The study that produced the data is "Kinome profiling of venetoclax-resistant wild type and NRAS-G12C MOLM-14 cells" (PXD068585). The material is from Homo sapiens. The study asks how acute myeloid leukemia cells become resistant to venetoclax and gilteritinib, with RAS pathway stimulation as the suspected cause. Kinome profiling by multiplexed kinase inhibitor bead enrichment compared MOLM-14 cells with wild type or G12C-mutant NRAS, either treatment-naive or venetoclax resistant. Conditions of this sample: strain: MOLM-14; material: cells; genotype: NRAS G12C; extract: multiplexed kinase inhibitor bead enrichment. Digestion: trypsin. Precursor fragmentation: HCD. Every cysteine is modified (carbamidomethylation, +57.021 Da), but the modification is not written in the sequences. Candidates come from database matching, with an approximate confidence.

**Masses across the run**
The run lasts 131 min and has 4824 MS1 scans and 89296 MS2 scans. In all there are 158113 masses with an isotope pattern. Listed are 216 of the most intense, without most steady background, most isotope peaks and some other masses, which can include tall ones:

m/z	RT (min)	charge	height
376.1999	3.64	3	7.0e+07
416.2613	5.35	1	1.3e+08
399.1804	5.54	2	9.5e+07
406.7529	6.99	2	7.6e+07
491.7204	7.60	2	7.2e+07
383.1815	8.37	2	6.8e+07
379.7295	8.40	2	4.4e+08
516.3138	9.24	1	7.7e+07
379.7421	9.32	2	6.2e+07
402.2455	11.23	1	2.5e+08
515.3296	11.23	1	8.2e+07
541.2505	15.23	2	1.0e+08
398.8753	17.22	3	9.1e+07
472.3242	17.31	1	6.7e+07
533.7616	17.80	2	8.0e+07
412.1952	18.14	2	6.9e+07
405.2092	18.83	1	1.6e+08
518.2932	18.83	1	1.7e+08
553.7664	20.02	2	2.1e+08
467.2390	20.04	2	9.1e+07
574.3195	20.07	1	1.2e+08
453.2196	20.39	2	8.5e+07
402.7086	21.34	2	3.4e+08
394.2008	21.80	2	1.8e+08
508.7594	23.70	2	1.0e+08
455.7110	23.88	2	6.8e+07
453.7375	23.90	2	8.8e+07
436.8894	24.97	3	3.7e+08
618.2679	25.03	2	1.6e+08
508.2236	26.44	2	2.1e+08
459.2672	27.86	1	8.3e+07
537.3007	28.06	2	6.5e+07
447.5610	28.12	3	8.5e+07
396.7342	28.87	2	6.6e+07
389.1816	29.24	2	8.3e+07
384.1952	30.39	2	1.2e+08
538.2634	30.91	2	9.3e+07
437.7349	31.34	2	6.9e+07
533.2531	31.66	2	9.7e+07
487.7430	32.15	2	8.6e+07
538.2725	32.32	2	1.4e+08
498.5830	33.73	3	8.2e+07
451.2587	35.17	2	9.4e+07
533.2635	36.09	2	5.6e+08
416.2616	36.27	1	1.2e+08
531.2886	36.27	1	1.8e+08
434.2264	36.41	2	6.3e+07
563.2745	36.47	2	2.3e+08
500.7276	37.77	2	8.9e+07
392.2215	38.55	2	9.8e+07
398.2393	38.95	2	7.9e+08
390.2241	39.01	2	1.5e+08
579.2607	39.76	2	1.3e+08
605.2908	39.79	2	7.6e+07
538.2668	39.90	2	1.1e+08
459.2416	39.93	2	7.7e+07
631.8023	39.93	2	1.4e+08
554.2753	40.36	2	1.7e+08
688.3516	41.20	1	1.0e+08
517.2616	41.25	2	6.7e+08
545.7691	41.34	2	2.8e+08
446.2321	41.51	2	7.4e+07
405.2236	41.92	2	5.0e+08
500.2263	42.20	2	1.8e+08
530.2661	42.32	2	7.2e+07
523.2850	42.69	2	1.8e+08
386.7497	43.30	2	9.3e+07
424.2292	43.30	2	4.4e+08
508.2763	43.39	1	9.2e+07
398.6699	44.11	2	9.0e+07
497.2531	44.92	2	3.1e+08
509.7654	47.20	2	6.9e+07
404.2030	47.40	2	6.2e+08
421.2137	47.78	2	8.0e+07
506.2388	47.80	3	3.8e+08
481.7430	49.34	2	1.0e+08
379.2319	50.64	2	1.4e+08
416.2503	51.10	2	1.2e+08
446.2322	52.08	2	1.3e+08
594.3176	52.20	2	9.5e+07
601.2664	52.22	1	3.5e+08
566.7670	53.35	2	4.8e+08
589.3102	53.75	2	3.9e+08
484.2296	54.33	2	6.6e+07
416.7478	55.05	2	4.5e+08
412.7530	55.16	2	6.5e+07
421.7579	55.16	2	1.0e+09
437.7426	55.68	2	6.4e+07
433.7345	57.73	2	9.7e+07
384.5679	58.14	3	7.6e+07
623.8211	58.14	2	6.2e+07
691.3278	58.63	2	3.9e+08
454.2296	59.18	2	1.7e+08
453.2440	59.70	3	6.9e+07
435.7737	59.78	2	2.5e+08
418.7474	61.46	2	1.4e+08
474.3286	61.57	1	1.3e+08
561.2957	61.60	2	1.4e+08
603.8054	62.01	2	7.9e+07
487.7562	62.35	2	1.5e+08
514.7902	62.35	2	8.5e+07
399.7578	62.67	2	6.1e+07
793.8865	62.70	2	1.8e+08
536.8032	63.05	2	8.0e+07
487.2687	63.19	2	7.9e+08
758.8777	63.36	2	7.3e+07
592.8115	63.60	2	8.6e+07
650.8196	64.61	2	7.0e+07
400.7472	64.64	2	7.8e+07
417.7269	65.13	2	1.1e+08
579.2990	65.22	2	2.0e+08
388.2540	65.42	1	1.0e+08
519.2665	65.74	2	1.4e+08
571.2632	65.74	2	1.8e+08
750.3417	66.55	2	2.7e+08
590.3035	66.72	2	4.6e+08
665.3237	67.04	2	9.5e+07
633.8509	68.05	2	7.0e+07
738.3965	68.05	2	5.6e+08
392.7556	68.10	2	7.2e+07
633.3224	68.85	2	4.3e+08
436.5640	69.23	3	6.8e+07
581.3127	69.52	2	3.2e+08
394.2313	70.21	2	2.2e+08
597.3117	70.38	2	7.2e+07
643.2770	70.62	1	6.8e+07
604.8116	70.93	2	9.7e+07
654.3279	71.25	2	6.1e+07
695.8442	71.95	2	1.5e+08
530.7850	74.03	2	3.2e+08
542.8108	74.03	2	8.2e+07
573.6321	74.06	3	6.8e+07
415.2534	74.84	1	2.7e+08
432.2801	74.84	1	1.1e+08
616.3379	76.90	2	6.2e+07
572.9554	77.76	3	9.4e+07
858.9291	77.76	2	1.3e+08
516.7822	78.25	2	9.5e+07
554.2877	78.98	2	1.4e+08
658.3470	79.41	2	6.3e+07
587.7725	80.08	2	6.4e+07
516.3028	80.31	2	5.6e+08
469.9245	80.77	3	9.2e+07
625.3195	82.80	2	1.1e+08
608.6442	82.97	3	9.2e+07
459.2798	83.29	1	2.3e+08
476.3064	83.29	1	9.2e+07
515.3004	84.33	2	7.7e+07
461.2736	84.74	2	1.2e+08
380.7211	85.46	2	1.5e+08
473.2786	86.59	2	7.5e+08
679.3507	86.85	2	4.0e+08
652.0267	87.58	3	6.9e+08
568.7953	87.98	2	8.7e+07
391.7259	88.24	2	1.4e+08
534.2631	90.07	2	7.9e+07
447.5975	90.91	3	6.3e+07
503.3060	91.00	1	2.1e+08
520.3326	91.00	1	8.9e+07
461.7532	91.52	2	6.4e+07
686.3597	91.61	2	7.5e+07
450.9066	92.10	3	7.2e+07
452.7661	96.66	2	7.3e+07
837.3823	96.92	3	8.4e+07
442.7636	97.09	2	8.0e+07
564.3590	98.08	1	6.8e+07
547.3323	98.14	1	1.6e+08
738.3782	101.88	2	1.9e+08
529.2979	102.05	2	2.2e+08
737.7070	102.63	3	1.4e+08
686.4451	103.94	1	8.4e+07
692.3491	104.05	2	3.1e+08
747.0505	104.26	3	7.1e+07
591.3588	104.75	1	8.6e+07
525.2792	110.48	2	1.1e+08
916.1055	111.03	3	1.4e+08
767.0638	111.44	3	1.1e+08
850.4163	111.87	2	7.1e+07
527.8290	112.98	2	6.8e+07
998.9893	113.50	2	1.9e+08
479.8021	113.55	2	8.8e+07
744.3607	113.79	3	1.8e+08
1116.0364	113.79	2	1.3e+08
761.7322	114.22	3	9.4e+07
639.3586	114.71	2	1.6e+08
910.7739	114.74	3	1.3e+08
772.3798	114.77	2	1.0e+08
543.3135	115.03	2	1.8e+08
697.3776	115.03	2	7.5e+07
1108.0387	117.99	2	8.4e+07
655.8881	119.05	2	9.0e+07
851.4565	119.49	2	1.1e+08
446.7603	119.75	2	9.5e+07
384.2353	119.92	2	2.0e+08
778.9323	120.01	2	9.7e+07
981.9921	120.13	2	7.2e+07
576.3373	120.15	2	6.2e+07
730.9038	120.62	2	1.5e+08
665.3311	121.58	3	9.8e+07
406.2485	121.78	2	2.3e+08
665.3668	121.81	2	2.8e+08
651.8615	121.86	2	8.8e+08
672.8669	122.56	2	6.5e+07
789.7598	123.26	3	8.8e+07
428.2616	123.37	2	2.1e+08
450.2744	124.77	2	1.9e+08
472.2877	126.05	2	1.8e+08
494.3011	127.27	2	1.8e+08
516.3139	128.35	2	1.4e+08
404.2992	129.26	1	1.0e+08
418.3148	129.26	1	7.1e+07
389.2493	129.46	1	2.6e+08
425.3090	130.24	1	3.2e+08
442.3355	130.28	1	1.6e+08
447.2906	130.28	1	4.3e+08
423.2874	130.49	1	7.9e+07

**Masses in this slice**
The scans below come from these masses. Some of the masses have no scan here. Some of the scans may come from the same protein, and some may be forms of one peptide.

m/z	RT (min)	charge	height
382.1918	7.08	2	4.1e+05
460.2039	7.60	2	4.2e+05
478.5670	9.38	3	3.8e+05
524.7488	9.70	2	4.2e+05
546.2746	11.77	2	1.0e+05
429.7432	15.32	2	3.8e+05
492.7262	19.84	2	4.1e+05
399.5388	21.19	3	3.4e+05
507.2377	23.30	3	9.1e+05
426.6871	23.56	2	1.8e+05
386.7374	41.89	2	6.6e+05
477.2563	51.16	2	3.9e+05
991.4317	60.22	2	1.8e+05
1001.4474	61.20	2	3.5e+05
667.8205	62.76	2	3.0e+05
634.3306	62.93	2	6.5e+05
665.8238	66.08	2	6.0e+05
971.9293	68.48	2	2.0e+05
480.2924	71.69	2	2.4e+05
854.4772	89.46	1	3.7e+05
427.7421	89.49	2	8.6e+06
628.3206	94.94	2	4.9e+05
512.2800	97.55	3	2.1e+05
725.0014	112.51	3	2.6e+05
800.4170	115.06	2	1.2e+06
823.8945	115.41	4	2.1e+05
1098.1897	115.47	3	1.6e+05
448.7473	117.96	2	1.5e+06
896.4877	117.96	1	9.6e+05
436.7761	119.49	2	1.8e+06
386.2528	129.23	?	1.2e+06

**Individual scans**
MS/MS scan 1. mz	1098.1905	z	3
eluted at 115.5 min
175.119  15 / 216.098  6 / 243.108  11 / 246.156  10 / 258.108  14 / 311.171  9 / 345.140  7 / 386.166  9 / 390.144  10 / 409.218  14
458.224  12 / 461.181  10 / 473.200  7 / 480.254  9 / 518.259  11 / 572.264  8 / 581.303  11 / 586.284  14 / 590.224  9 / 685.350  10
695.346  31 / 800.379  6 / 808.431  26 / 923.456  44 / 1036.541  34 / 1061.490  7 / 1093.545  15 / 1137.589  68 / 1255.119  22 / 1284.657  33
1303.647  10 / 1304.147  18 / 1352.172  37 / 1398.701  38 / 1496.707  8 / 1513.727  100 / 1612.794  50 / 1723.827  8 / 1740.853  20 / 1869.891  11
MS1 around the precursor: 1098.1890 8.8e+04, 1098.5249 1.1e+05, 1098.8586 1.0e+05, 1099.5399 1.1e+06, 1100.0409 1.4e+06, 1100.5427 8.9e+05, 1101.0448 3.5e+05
Peptide call: NQM[Oxidation]AEPPPPEPPAGPSEVEQQLQAEAEHLR - 0.90
Marked peaks: y1 175.119 | b2 243.108 | internal EQQ 386.166 | b3 390.144 | b4 461.181 | internal PPPPE 518.259 | b5 590.224 | y16-H2O++ 923.456 | y20++ 1093.545 | y23++ 1255.119 | y24++ 1303.647 | y24++ isotope 1304.147 | y25++ 1352.172

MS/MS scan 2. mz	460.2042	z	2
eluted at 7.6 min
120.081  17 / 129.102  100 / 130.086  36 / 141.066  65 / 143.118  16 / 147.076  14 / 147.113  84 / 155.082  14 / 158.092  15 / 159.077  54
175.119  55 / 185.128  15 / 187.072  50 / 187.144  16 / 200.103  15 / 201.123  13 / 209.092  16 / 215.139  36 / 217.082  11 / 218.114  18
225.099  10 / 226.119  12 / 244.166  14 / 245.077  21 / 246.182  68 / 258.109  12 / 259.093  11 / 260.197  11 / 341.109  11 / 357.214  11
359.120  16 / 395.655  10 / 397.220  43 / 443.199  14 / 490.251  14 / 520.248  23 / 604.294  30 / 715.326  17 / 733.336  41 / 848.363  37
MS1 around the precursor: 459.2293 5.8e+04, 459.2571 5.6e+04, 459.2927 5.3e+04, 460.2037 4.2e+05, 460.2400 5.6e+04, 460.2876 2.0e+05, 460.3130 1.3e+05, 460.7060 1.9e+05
Peptide call: ADENDEVK - 0.99
Marked peaks: y1-H2O 129.102 | y1-NH3 130.086 | y1 147.113 | a2 159.077 | b2 187.072 | internal DE-CO 217.082 | internal DE 245.077 | y2 246.182 | internal DEN-H2O 341.109 | y3-H2O 357.214 | internal DEN 359.120 | y4 490.251 | y5 604.294 | y6-H2O 715.326 | y6 733.336 | y7 848.363

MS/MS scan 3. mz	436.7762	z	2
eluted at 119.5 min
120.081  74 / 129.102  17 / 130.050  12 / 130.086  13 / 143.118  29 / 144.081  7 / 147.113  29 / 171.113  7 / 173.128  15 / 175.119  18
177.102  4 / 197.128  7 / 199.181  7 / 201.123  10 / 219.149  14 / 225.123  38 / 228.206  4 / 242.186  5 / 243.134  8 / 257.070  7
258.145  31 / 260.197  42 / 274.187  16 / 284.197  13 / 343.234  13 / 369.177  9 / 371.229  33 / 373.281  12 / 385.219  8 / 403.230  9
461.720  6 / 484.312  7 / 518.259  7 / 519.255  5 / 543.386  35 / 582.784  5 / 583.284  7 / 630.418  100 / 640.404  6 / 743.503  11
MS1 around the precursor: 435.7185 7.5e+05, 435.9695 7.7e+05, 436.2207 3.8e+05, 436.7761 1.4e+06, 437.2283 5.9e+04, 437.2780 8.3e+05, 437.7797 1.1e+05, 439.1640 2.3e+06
Peptide call: ELKELIK - 0.35; else ELKELLK - 0.30; else EIKLELK - 0.15; else EIEKILK - 0.05
Marked peaks under the best match: y1-H2O 129.102 | y1-NH3 130.086 | y1 147.113 | b2-H2O 225.123 | y2-H2O 242.186 | b2 243.134 | internal KE 258.145 | y2 260.197 | a3 343.234 | b3 371.229 | y3 373.281 | y4-H2O 484.312 | y5 630.418 | y6 743.503

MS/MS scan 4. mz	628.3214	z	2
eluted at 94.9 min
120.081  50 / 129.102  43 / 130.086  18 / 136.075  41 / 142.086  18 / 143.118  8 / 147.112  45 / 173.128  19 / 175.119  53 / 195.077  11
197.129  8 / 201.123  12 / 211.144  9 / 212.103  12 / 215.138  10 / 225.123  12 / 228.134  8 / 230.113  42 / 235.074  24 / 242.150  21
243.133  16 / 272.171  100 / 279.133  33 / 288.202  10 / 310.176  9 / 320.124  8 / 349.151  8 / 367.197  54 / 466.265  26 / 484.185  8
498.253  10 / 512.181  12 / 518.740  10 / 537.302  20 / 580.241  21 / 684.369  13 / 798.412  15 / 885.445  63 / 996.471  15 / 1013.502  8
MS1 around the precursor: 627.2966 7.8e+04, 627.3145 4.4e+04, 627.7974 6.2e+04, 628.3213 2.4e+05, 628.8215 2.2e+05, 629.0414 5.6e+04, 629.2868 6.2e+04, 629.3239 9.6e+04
Peptide call: [Acetyl]-VTQSNFAVGYK - 0.85
Marked peaks: imm. F 120.081 | y1-H2O 129.102 | y1-NH3 130.086 | imm. Y 136.075 | b1 142.086 | y1 147.112 | internal TQ-H2O 212.103 | a2 215.138 | b2-H2O 225.123 | internal AVG 228.134 | internal TQ 230.113 | b2 243.133 | y2 310.176 | internal SNF 349.151 | y3 367.197 | y4 466.265 | y9-H2O++ 498.253 | y5 537.302 | y6 684.369 | y7 798.412 | y8 885.445 | y9-NH3 996.471 | y9 1013.502

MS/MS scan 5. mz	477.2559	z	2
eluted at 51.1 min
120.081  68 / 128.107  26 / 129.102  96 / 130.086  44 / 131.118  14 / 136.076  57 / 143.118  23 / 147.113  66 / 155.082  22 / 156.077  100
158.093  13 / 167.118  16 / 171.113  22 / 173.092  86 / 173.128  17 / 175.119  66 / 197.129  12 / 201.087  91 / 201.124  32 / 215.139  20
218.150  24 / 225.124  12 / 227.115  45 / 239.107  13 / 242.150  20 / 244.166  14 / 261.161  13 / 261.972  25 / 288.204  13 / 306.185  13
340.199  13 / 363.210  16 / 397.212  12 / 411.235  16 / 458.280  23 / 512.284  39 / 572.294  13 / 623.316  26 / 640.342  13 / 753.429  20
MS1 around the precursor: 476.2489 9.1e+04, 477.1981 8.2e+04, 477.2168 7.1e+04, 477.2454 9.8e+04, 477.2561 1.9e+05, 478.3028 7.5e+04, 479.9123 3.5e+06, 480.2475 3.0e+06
Peptide call: AELQTALAH - 0.99
Marked peaks: y1 156.077 | a2 173.092 | b2 201.087 | y2 227.115 | y3 340.199 | y4 411.235 | y5 512.284 | y6-NH3 623.316 | y6 640.342 | y7 753.429

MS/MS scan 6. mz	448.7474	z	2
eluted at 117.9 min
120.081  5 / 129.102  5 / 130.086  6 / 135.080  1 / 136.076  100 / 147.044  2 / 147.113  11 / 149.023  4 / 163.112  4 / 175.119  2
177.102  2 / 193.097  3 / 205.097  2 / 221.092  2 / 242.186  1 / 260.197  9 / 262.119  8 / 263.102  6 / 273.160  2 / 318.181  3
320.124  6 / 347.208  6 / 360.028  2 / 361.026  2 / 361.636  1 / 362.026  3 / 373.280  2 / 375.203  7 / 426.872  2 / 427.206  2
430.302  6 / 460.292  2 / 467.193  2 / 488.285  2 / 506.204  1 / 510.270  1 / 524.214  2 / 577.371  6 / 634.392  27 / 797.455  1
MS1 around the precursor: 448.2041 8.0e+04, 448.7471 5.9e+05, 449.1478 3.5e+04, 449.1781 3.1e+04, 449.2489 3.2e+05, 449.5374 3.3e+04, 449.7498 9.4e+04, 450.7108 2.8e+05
Peptide call: [Acetyl]-GYGFGLIK - 0.85
Marked peaks: imm. F 120.081 | y1-H2O 129.102 | y1-NH3 130.086 | imm. Y 136.076 | y1 147.113 | internal GF-CO 177.102 | internal YG-CO 193.097 | internal GF 205.097 | internal YG 221.092 | y2-H2O 242.186 | y2 260.197 | internal GFG 262.119 | b2 263.102 | internal FGL 318.181 | b3 320.124 | y3 373.280 | internal GFGL 375.203 | y4 430.302 | b4 467.193 | b5-H2O 506.204 | b5 524.214 | y5 577.371 | y6 634.392 | y7 797.455

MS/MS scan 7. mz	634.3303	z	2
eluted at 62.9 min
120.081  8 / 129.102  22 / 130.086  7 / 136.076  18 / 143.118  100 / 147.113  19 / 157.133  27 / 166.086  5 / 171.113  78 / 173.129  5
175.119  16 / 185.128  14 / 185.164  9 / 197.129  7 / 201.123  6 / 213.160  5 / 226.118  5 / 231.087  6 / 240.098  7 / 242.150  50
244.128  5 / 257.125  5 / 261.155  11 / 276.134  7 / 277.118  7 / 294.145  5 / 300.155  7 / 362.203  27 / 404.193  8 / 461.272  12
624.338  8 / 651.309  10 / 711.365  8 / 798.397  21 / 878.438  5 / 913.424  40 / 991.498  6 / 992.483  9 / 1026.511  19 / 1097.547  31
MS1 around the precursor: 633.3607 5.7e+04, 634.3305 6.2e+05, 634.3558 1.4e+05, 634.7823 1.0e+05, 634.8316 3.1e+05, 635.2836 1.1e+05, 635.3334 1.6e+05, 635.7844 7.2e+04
Peptide call: AVALDSSYVTNK - 0.99
Marked peaks: y1-H2O 129.102 | y1-NH3 130.086 | imm. Y 136.076 | a2 143.118 | y1 147.113 | internal AL-CO 157.133 | b2 171.113 | internal VT-CO 173.129 | internal AL 185.128 | internal VT 201.123 | b3 242.150 | y2-NH3 244.128 | y2 261.155 | internal ALD 300.155 | y3 362.203 | y4 461.272 | y5 624.338 | y6 711.365 | y7 798.397 | y8 913.424 | y9 1026.511 | y10 1097.547

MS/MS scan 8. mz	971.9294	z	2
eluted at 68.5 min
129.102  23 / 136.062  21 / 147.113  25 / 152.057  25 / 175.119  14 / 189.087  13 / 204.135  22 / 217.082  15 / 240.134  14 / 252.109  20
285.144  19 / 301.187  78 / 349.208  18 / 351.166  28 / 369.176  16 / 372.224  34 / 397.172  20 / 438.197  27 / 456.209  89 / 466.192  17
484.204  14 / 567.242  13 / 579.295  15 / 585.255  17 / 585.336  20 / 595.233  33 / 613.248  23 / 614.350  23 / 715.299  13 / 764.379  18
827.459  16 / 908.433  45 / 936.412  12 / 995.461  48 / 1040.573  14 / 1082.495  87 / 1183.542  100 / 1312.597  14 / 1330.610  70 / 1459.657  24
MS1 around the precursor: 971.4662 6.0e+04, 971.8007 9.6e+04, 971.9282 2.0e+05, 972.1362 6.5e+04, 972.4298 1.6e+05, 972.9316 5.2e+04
Peptide call: SEN[Ammonia-loss]GLEFTSSGSANTETTK - 0.70
Marked peaks: y1-H2O 129.102 | y1 147.113 | a2 189.087 | b2 217.082 | y3 349.208 | internal EN[Ammonia-loss]GL 397.172 | a5 456.209 | b5-H2O 466.192 | b5 484.204 | y5 579.295 | a6 585.255 | b6-H2O 595.233 | b6 613.248 | y7 764.379 | y9 908.433 | y10 995.461 | y11 1082.495 | y12 1183.542 | y13-H2O 1312.597 | y13 1330.610 | y14 1459.657

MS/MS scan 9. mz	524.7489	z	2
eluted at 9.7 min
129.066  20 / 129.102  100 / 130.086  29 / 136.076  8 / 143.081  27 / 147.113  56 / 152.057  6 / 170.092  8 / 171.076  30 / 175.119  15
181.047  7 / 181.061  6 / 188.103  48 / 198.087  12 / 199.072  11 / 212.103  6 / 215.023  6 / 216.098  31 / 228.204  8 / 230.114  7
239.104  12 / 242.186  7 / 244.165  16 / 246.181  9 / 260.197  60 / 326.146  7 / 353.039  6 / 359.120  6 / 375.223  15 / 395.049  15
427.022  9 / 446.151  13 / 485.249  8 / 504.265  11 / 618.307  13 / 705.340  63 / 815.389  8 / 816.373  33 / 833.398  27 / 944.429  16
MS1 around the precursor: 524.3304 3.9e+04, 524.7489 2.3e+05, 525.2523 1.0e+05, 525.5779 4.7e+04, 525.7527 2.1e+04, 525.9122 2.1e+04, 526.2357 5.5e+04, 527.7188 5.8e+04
Peptide call: NTQSNEDLK - 0.99
Marked peaks: y1-H2O 129.102 | y1-NH3 130.086 | y1 147.113 | a2 188.103 | b2-H2O 198.087 | b2-NH3 199.072 | internal TQ-H2O 212.103 | b2 216.098 | internal TQ 230.114 | y2-H2O 242.186 | y2 260.197 | b3-H2O 326.146 | internal NED 359.120 | y3 375.223 | internal SNED 446.151 | y4 504.265 | y5 618.307 | y6 705.340 | y7-H2O 815.389 | y7-NH3 816.373 | y7 833.398

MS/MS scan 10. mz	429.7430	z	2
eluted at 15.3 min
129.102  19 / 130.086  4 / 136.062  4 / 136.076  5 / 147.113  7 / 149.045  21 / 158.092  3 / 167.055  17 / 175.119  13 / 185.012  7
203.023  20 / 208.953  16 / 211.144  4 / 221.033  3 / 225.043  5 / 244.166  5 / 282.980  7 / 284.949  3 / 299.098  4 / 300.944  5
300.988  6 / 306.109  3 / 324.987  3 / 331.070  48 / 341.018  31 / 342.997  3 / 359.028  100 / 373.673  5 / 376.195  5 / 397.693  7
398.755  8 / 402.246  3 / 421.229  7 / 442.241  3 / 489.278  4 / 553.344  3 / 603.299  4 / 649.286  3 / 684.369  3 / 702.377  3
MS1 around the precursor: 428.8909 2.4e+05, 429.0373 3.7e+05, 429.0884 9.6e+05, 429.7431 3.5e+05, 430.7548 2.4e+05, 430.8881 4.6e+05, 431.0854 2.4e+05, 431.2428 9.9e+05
Peptide call: RVGELER - 0.90
Marked peaks: y1-NH3 158.092 | y1 175.119 | precursor-NH3++ 421.229 | b4 442.241 | b6 684.369 | y6 702.377

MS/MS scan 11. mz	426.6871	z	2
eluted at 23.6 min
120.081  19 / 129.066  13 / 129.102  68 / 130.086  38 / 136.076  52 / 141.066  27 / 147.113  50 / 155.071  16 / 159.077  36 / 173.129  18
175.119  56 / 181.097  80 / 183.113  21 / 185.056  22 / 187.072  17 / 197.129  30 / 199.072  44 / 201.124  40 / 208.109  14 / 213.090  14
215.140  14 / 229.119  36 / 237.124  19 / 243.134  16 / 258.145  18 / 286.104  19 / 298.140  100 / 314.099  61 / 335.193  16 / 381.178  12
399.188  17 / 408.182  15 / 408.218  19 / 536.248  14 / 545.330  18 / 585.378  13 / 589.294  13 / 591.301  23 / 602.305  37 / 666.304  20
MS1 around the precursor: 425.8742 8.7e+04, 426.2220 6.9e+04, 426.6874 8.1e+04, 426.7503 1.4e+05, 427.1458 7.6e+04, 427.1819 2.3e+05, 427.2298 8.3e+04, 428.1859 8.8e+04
Peptide call: GESAM[Oxidation]WR - 0.85
Marked peaks: a2 159.077 | y1 175.119 | b2 187.072 | y5-CH4SO 602.305 | y5 666.304

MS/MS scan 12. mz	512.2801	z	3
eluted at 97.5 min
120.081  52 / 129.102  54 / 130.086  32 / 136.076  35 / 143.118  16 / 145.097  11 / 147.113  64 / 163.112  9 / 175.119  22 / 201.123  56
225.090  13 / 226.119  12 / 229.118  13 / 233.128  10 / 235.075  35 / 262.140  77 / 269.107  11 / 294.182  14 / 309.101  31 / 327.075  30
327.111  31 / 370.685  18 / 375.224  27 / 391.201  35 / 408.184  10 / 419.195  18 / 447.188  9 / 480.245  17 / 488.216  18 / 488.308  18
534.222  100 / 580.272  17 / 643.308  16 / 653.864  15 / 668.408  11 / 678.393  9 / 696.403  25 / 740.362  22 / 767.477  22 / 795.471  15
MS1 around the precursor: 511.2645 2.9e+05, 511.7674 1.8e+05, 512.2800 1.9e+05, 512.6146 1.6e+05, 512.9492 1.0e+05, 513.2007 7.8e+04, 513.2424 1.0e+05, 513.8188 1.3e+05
Peptide call: DILRPTVPYGEFK - 0.99
Marked peaks: imm. F 120.081 | y1-H2O 129.102 | y1-NH3 130.086 | imm. Y 136.076 | y1 147.113 | a2 201.123 | b2 229.118 | y2 294.182 | y6++ 370.685 | internal PYGE 447.188 | y4 480.245 | y5 643.308 | y11++ 653.864 | a6 668.408 | b6-H2O 678.393 | b6 696.403 | y6 740.362 | a7 767.477 | b7 795.471

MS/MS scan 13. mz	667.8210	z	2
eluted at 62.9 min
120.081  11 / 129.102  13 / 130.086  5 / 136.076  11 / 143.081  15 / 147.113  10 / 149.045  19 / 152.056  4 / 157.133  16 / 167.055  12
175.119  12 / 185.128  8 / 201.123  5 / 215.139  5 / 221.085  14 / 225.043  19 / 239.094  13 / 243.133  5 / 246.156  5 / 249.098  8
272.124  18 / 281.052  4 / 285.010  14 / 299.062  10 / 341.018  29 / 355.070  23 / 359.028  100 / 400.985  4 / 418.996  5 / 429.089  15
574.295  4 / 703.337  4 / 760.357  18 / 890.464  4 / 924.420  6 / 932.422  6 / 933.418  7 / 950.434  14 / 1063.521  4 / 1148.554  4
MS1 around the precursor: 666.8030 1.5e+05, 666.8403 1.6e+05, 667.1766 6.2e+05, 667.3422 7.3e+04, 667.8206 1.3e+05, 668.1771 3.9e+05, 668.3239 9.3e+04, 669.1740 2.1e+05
Peptide call: AAELW[Trp->Kynurenin]GEQAEAR - 0.90
Marked peaks: b2 143.081 | y1 175.119 | y2 246.156 | b3 272.124 | y5 574.295 | y6 703.337 | y7 760.357 | y8-H2O 932.422 | y8-H2O isotope 933.418 | y8 950.434 | y9 1063.521

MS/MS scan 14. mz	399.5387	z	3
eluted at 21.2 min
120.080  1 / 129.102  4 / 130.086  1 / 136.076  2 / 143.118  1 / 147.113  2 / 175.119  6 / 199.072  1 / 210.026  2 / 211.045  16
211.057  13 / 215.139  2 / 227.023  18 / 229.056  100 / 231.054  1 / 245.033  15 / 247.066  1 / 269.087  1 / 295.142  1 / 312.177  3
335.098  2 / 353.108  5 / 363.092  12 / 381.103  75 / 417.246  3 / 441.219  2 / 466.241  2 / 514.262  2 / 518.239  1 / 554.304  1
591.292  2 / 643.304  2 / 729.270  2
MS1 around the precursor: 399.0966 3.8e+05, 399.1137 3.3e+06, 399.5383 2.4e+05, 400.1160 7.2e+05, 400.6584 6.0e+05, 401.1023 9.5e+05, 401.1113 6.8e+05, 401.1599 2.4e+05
Peptide call: ERVEELEHR - 0.90
Marked peaks: y1 175.119 | y2 312.177 | y3 441.219 | b4 514.262 | y4 554.304 | b5 643.304

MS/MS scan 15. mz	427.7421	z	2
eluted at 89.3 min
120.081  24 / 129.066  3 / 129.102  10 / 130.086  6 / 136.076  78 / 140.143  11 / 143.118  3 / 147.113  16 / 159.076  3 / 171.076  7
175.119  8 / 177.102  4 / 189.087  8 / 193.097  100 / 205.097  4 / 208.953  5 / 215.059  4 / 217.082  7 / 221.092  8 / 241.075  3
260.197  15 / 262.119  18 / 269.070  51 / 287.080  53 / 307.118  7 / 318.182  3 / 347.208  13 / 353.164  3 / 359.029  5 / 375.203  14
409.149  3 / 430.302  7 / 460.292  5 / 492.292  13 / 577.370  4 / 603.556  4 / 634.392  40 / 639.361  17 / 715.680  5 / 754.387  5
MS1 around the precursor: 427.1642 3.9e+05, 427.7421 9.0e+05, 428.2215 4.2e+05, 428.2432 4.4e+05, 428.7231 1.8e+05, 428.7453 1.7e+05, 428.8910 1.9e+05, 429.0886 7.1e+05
Relative to scan 6, this peptide measures about 42.01 Da lighter. Recurring here: scan 6's y1, y2, y4, y5 and y6. Moved by the same mass: scan 6's b2 to 221.092.
Peptide call: GYGFGLIK - 0.99
Marked peaks: imm. F 120.081 | y1-H2O 129.102 | y1-NH3 130.086 | imm. Y 136.076 | y1 147.113 | internal GF-CO 177.102 | a2 193.097 | internal GF 205.097 | b2 221.092 | y2 260.197 | internal GFG 262.119 | internal FGL 318.182 | internal GFGL 375.203 | y4 430.302 | y5 577.370 | y6 634.392

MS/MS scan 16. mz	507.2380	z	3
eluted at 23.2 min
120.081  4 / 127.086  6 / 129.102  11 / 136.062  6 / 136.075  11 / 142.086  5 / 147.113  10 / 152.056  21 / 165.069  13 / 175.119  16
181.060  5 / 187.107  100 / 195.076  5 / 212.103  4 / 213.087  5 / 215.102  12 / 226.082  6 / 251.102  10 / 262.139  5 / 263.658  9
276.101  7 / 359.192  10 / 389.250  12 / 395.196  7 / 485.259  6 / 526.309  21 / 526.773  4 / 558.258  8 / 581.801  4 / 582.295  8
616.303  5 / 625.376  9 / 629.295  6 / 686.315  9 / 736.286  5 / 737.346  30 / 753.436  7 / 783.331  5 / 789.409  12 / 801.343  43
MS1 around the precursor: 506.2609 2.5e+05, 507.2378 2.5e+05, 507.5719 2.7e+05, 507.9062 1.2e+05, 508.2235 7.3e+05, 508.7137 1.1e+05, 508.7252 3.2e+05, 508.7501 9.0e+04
Peptide call: M[Oxidation]QQM[Oxidation]SEQVHTLR - 0.99
Marked peaks: y1 175.119 | b2-CH4SO 212.103 | y4++ 263.658 | b2 276.101 | y3 389.250 | y8++ 485.259 | y4 526.309 | y5 625.376 | y6 753.436

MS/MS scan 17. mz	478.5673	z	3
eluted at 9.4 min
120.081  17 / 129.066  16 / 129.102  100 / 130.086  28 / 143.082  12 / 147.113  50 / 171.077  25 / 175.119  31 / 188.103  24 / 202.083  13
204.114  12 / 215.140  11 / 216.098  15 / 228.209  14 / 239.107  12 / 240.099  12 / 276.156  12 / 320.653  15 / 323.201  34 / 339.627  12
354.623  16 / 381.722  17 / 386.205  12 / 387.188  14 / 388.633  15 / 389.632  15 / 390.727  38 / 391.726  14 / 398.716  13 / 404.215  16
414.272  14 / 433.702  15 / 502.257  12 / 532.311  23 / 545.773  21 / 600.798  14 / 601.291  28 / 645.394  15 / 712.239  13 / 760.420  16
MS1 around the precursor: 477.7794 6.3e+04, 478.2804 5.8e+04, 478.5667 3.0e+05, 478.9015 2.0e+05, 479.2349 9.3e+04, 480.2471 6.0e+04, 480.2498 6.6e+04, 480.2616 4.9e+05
Against scan 9, this peptide measures about 385.20 Da heavier. The peaks in common include that scan's b2 and y1. Moved by the same mass: scan 9's y2 to 645.394 (y5 here), y3 to 760.420 (y6 here).
Peptide call: NTQSNEDLKQEK - 0.99
Marked peaks: y1-H2O 129.102 | y1-NH3 130.086 | y1 147.113 | a2 188.103 | internal SN 202.083 | b2 216.098 | y2 276.156 | y5++ 323.201 | y3-H2O 386.205 | y3-NH3 387.188 | y3 404.215 | y8++ 502.257 | y4 532.311 | y9++ 545.773 | y10-H2O++ 600.798 | y10-NH3++ 601.291 | y5 645.394 | y6 760.420

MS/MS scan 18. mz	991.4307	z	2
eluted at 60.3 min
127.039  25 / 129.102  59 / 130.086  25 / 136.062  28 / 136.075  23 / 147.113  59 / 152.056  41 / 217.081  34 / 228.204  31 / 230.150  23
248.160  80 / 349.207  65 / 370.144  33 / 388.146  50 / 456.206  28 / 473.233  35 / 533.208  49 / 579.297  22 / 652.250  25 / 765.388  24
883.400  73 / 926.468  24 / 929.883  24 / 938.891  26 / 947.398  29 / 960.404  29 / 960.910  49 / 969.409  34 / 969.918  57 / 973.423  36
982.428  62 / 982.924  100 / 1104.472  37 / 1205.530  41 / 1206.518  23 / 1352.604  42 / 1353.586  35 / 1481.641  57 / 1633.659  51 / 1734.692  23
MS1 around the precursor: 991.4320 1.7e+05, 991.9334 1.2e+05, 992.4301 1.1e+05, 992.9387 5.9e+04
Peptide call: unassigned

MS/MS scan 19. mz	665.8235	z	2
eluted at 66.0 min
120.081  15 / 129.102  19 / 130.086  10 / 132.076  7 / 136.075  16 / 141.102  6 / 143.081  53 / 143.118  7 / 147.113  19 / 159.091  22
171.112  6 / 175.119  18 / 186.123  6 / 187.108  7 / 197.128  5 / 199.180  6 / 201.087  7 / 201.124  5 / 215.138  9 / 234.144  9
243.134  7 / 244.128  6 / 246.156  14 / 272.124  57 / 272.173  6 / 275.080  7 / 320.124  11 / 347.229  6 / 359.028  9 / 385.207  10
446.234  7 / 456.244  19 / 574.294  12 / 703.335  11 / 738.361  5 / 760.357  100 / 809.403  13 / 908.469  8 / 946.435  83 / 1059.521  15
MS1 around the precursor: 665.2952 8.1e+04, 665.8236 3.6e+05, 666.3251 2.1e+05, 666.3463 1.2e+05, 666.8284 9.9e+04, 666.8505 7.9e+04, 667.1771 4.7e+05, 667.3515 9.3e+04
Against scan 13, the neutral mass is about 4.00 Da lighter. Recurring here: scan 13's b2, b3, y1, y2, y5, y6 and y7. Shifted by that mass: that scan's y8 to 946.435, y9 to 1059.521.
Peptide call: AAELWGEQAEAR - 0.99
Marked peaks: b2 143.081 | imm. W 159.091 | y1 175.119 | internal AE 201.087 | internal EL-CO 215.138 | internal EL 243.134 | a3 244.128 | y2 246.156 | b3 272.124 | b4 385.207 | y4 446.234 | y5 574.294 | y6 703.335 | y7 760.357 | y8 946.435 | y9 1059.521

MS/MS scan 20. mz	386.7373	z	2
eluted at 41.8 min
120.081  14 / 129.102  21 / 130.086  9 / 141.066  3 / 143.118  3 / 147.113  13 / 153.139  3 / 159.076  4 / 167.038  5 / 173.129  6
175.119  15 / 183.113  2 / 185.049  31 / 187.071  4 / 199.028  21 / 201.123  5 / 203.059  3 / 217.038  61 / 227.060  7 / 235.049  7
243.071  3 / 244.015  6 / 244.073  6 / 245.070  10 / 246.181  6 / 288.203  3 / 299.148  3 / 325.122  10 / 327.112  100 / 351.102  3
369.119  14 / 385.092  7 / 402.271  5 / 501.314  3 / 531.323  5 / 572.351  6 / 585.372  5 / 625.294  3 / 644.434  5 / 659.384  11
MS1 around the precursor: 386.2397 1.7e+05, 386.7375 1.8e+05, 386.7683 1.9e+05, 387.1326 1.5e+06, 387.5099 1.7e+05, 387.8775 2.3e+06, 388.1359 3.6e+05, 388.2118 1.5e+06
Peptide call: ISAAAALR - 0.90
Marked peaks: a2 173.129 | y1 175.119 | b2-H2O 183.113 | b2 201.123 | y2 288.203 | y5 501.314 | y6 572.351 | y7 659.384

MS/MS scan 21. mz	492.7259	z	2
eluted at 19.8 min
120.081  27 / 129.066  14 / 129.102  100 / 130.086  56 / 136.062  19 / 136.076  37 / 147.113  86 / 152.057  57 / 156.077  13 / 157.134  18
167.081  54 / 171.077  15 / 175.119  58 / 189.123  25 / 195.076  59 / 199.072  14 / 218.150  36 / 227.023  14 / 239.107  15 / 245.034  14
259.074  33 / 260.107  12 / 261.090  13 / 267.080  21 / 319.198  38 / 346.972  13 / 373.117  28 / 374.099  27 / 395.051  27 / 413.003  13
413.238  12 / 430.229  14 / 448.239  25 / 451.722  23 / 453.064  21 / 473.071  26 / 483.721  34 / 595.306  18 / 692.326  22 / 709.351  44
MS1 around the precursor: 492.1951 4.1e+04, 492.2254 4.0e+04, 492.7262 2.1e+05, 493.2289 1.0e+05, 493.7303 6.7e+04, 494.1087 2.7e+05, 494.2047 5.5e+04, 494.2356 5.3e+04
Peptide call: QM[Oxidation]NFETAK - 0.99
Marked peaks: imm. F 120.081 | y1-H2O 129.102 | y1-NH3 130.086 | y1 147.113 | y2 218.150 | b2-NH3 259.074 | y3 319.198 | b3-NH3 373.117 | y4-H2O 430.229 | y4 448.239 | precursor-H2O++ 483.721 | y5 595.306 | y6-NH3 692.326 | y6 709.351

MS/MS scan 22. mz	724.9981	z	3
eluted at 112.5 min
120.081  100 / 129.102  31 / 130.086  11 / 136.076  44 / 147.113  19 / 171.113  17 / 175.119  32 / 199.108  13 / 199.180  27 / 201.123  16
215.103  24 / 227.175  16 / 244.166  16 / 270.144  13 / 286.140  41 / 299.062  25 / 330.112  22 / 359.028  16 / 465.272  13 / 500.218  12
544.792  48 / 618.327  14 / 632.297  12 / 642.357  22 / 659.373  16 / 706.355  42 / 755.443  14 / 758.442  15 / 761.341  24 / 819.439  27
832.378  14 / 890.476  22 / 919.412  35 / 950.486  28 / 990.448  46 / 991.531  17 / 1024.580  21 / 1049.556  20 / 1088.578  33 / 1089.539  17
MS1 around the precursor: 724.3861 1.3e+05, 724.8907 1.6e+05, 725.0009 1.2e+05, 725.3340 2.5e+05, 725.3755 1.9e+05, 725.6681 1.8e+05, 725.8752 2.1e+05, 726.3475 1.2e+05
Peptide call: EAM[Oxidation]VAFFNSAVASAEEEQAR - 0.90
Marked peaks: imm. F 120.081 | y1 175.119 | b3-H2O 330.112 | b5-H2O 500.218 | y5 632.297 | y6 761.341 | y7 832.378 | y8 919.412 | y9 990.448

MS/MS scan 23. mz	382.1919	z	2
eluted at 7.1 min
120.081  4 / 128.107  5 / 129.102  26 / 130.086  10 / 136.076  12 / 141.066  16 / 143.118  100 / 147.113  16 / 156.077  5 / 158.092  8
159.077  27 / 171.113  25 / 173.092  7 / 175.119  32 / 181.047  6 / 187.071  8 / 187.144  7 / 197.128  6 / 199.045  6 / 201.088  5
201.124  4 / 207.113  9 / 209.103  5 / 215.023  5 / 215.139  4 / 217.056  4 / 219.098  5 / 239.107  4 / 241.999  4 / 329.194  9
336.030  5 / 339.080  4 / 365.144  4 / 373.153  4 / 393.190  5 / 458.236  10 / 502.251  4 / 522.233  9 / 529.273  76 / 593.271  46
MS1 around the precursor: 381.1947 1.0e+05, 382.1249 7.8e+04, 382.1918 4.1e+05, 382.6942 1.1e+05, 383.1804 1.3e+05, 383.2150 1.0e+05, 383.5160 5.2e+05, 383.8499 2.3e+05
Peptide call: AVAEM[Oxidation]AR - 0.95
Marked peaks: a2 143.118 | y1-NH3 158.092 | b2 171.113 | internal AE-CO 173.092 | y1 175.119 | internal AE 201.088 | y3-CH4SO 329.194 | y3 393.190 | y4-CH4SO 458.236 | y4 522.233 | y5-CH4SO 529.273 | y5 593.271

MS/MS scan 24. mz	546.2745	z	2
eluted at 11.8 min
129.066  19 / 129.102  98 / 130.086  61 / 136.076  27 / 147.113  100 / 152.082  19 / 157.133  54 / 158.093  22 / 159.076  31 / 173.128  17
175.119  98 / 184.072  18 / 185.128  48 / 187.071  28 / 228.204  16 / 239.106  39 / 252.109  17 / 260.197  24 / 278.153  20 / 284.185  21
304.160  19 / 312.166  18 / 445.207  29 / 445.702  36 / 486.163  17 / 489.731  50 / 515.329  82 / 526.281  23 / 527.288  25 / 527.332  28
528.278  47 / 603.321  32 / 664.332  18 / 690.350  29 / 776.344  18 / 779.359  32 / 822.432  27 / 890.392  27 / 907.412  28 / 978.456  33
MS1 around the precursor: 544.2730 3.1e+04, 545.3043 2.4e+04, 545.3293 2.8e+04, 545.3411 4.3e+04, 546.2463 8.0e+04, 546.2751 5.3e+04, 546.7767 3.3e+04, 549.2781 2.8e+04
Peptide call: LAQDKEEMK - 0.99
Marked peaks: y1-H2O 129.102 | y1-NH3 130.086 | y1 147.113 | a2 157.133 | b2 185.128 | y2 278.153 | y7-H2O++ 445.207 | y7-NH3++ 445.702 | y8++ 489.731 | y5 664.332 | y6 779.359 | y7-NH3 890.392 | y7 907.412 | y8 978.456

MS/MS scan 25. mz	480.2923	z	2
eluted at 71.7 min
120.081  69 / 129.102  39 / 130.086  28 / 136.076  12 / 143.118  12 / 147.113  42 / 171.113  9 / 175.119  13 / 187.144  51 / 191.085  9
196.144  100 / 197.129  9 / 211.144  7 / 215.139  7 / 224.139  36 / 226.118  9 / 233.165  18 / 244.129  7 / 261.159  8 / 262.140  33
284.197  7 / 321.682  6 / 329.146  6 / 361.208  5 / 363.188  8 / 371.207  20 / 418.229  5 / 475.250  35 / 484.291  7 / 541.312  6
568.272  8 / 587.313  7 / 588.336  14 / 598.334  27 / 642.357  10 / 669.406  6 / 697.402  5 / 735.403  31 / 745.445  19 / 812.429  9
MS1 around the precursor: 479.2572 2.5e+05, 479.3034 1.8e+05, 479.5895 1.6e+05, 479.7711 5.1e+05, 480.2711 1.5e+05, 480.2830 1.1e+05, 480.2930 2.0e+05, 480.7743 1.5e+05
Peptide call: TIGILVSEK - 0.30
Marked peaks: y1-H2O 129.102 | y1-NH3 130.086 | y1 147.113 | a2 187.144 | b2-H2O 197.129 | b2 215.139 | internal IGI 284.197 | y3 363.188 | y7 745.445

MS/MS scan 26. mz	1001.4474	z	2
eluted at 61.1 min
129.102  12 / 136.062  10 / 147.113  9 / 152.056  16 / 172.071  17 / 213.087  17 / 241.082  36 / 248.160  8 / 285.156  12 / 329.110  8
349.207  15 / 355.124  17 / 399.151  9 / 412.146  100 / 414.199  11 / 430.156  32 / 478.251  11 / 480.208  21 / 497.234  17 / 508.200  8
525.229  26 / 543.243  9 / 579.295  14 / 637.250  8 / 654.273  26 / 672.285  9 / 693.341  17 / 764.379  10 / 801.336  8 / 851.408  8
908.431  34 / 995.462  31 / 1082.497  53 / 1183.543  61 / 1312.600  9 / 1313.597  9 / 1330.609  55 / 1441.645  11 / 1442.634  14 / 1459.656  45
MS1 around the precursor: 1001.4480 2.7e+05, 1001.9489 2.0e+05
Peptide call: [Acetyl]-SENGLEFTSSGSANTETTK - 0.45
Marked peaks: y1-H2O 129.102 | y1 147.113 | internal NG 172.071 | b2-H2O 241.082 | y2 248.160 | internal NGL 285.156 | y3 349.207 | b3-H2O 355.124 | b4-H2O 412.146 | internal ENGL 414.199 | b4 430.156 | y4 478.251 | b5-H2O 525.229 | b5 543.243 | y5 579.295 | b6-H2O 654.273 | b6 672.285 | y6 693.341 | y7 764.379 | b7-H2O 801.336 | y8 851.408 | y9 908.431 | y10 995.462 | y11 1082.497 | y12 1183.543 | y13-H2O 1312.600 | y13-NH3 1313.597 | y13 1330.609 | y14-H2O 1441.645 | y14-NH3 1442.634 | y14 1459.656

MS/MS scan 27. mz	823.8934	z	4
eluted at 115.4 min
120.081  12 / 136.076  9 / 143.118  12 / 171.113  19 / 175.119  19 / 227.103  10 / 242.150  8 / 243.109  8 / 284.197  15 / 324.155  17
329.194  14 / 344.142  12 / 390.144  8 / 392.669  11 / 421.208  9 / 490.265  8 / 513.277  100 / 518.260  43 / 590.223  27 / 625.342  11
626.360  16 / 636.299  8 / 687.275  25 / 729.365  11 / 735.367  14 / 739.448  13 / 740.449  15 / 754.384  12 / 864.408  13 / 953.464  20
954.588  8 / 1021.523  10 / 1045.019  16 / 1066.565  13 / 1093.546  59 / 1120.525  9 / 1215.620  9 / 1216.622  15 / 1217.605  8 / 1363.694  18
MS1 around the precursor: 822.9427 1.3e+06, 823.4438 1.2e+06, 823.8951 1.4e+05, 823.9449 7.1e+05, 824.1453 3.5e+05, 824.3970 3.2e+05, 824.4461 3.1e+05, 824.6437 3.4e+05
Same neutral mass as scan 1, at another charge and at about the same time. Shared peaks include that scan's b2, b3, b5, y1 and y20++.
Peptide call: NQM[Oxidation]AEPPPPEPPAGPSEVEQQLQAEAEHLR - 0.90
Marked peaks: y1 175.119 | b2 243.109 | internal EPP 324.155 | b3 390.144 | internal EPPP 421.208 | internal PPPPE 518.260 | b5 590.223 | y5 625.342 | b6 687.275 | y20+++ 729.365 | y6 754.384 | y19++ 1045.019 | y9 1066.565 | y20++ 1093.546
Probable co-eluting peptide: AVIFDM[Oxidation]GGVLIPSPGR, 2+, precursor 822.94. Ions: b2 171.113 | b3 284.197 | y3 329.194 | y5 513.277 | y6 626.360 | y7 739.448

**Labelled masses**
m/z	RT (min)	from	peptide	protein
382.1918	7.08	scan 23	AVAEM[Oxidation]AR	GOLGA2
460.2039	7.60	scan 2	ADENDEVK	GOLGA2
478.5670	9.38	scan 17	NTQSNEDLKQEK	GOLGA2
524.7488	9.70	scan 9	NTQSNEDLK	GOLGA2
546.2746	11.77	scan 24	LAQDKEEMK	GOLGA2
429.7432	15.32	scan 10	RVGELER	GOLGA2
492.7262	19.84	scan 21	QM[Oxidation]NFETAK	VDAC1
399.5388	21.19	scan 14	ERVEELEHR	GOLGA2
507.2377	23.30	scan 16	M[Oxidation]QQM[Oxidation]SEQVHTLR	GOLGA2
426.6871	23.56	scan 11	GESAM[Oxidation]WR	GOLGA2
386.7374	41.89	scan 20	ISAAAALR	MAPK7
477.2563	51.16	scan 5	AELQTALAH	GOLGA2
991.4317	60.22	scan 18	not assigned	-
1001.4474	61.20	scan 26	[Acetyl]-SENGLEFTSSGSANTETTK (only a guess)	VDAC1, if the peptide is right
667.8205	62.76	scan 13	AAELW[Trp->Kynurenin]GEQAEAR	GOLGA2
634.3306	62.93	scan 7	AVALDSSYVTNK	GOLGA2
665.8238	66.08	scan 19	AAELWGEQAEAR	GOLGA2
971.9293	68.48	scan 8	SEN[Ammonia-loss]GLEFTSSGSANTETTK (uncertain)	VDAC1, if the peptide is right
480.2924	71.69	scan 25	TIGILVSEK (only a guess)	GOLGA2, if the peptide is right
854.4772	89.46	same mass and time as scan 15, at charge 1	GYGFGLIK	VDAC1
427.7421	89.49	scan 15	GYGFGLIK	VDAC1
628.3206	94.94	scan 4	[Acetyl]-VTQSNFAVGYK	VDAC1
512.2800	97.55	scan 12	DILRPTVPYGEFK	MAPK7
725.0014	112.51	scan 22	EAM[Oxidation]VAFFNSAVASAEEEQAR	GOLGA2
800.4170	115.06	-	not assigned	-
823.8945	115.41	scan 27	NQM[Oxidation]AEPPPPEPPAGPSEVEQQLQAEAEHLR	GOLGA2
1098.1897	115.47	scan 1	NQM[Oxidation]AEPPPPEPPAGPSEVEQQLQAEAEHLR	GOLGA2
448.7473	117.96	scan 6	[Acetyl]-GYGFGLIK	VDAC1
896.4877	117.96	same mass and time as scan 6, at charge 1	[Acetyl]-GYGFGLIK	VDAC1
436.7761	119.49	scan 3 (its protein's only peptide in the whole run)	ELKELIK (only a guess)	S100A5 (or a close relative), if the peptide is right (rests on one peptide)
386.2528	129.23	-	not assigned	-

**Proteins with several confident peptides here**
- Scans 1, 2, 5, 7, 9, 10, 11, 13, 14, 16, 17, 19, 22, 23, 24 and 27: 14 peptides of Golgin subfamily A member 2 (GOLGA2, Q08379). These scans cover residues 167-178, 231-239, 264-270, 303-314, 402-408, 411-422, 444-473, 510-521, 659-665, 734-753, 824-832, 871-879 and 991-998 of its 1002 residues. Scan 25 may belong here too.
- Scans 4, 6, 15 and 21: 3 peptides of Non-selective voltage-gated ion channel VDAC1 (VDAC1, P21796). These scans cover residues 21-28, 154-161 and 164-174 of its 283 residues. Scans 8 and 26 may belong here too.
- Scans 12 and 20: 2 peptides of Mitogen-activated protein kinase 7 (MAPK7, Q13164). These scans cover residues 119-131 and 336-343 of its 816 residues.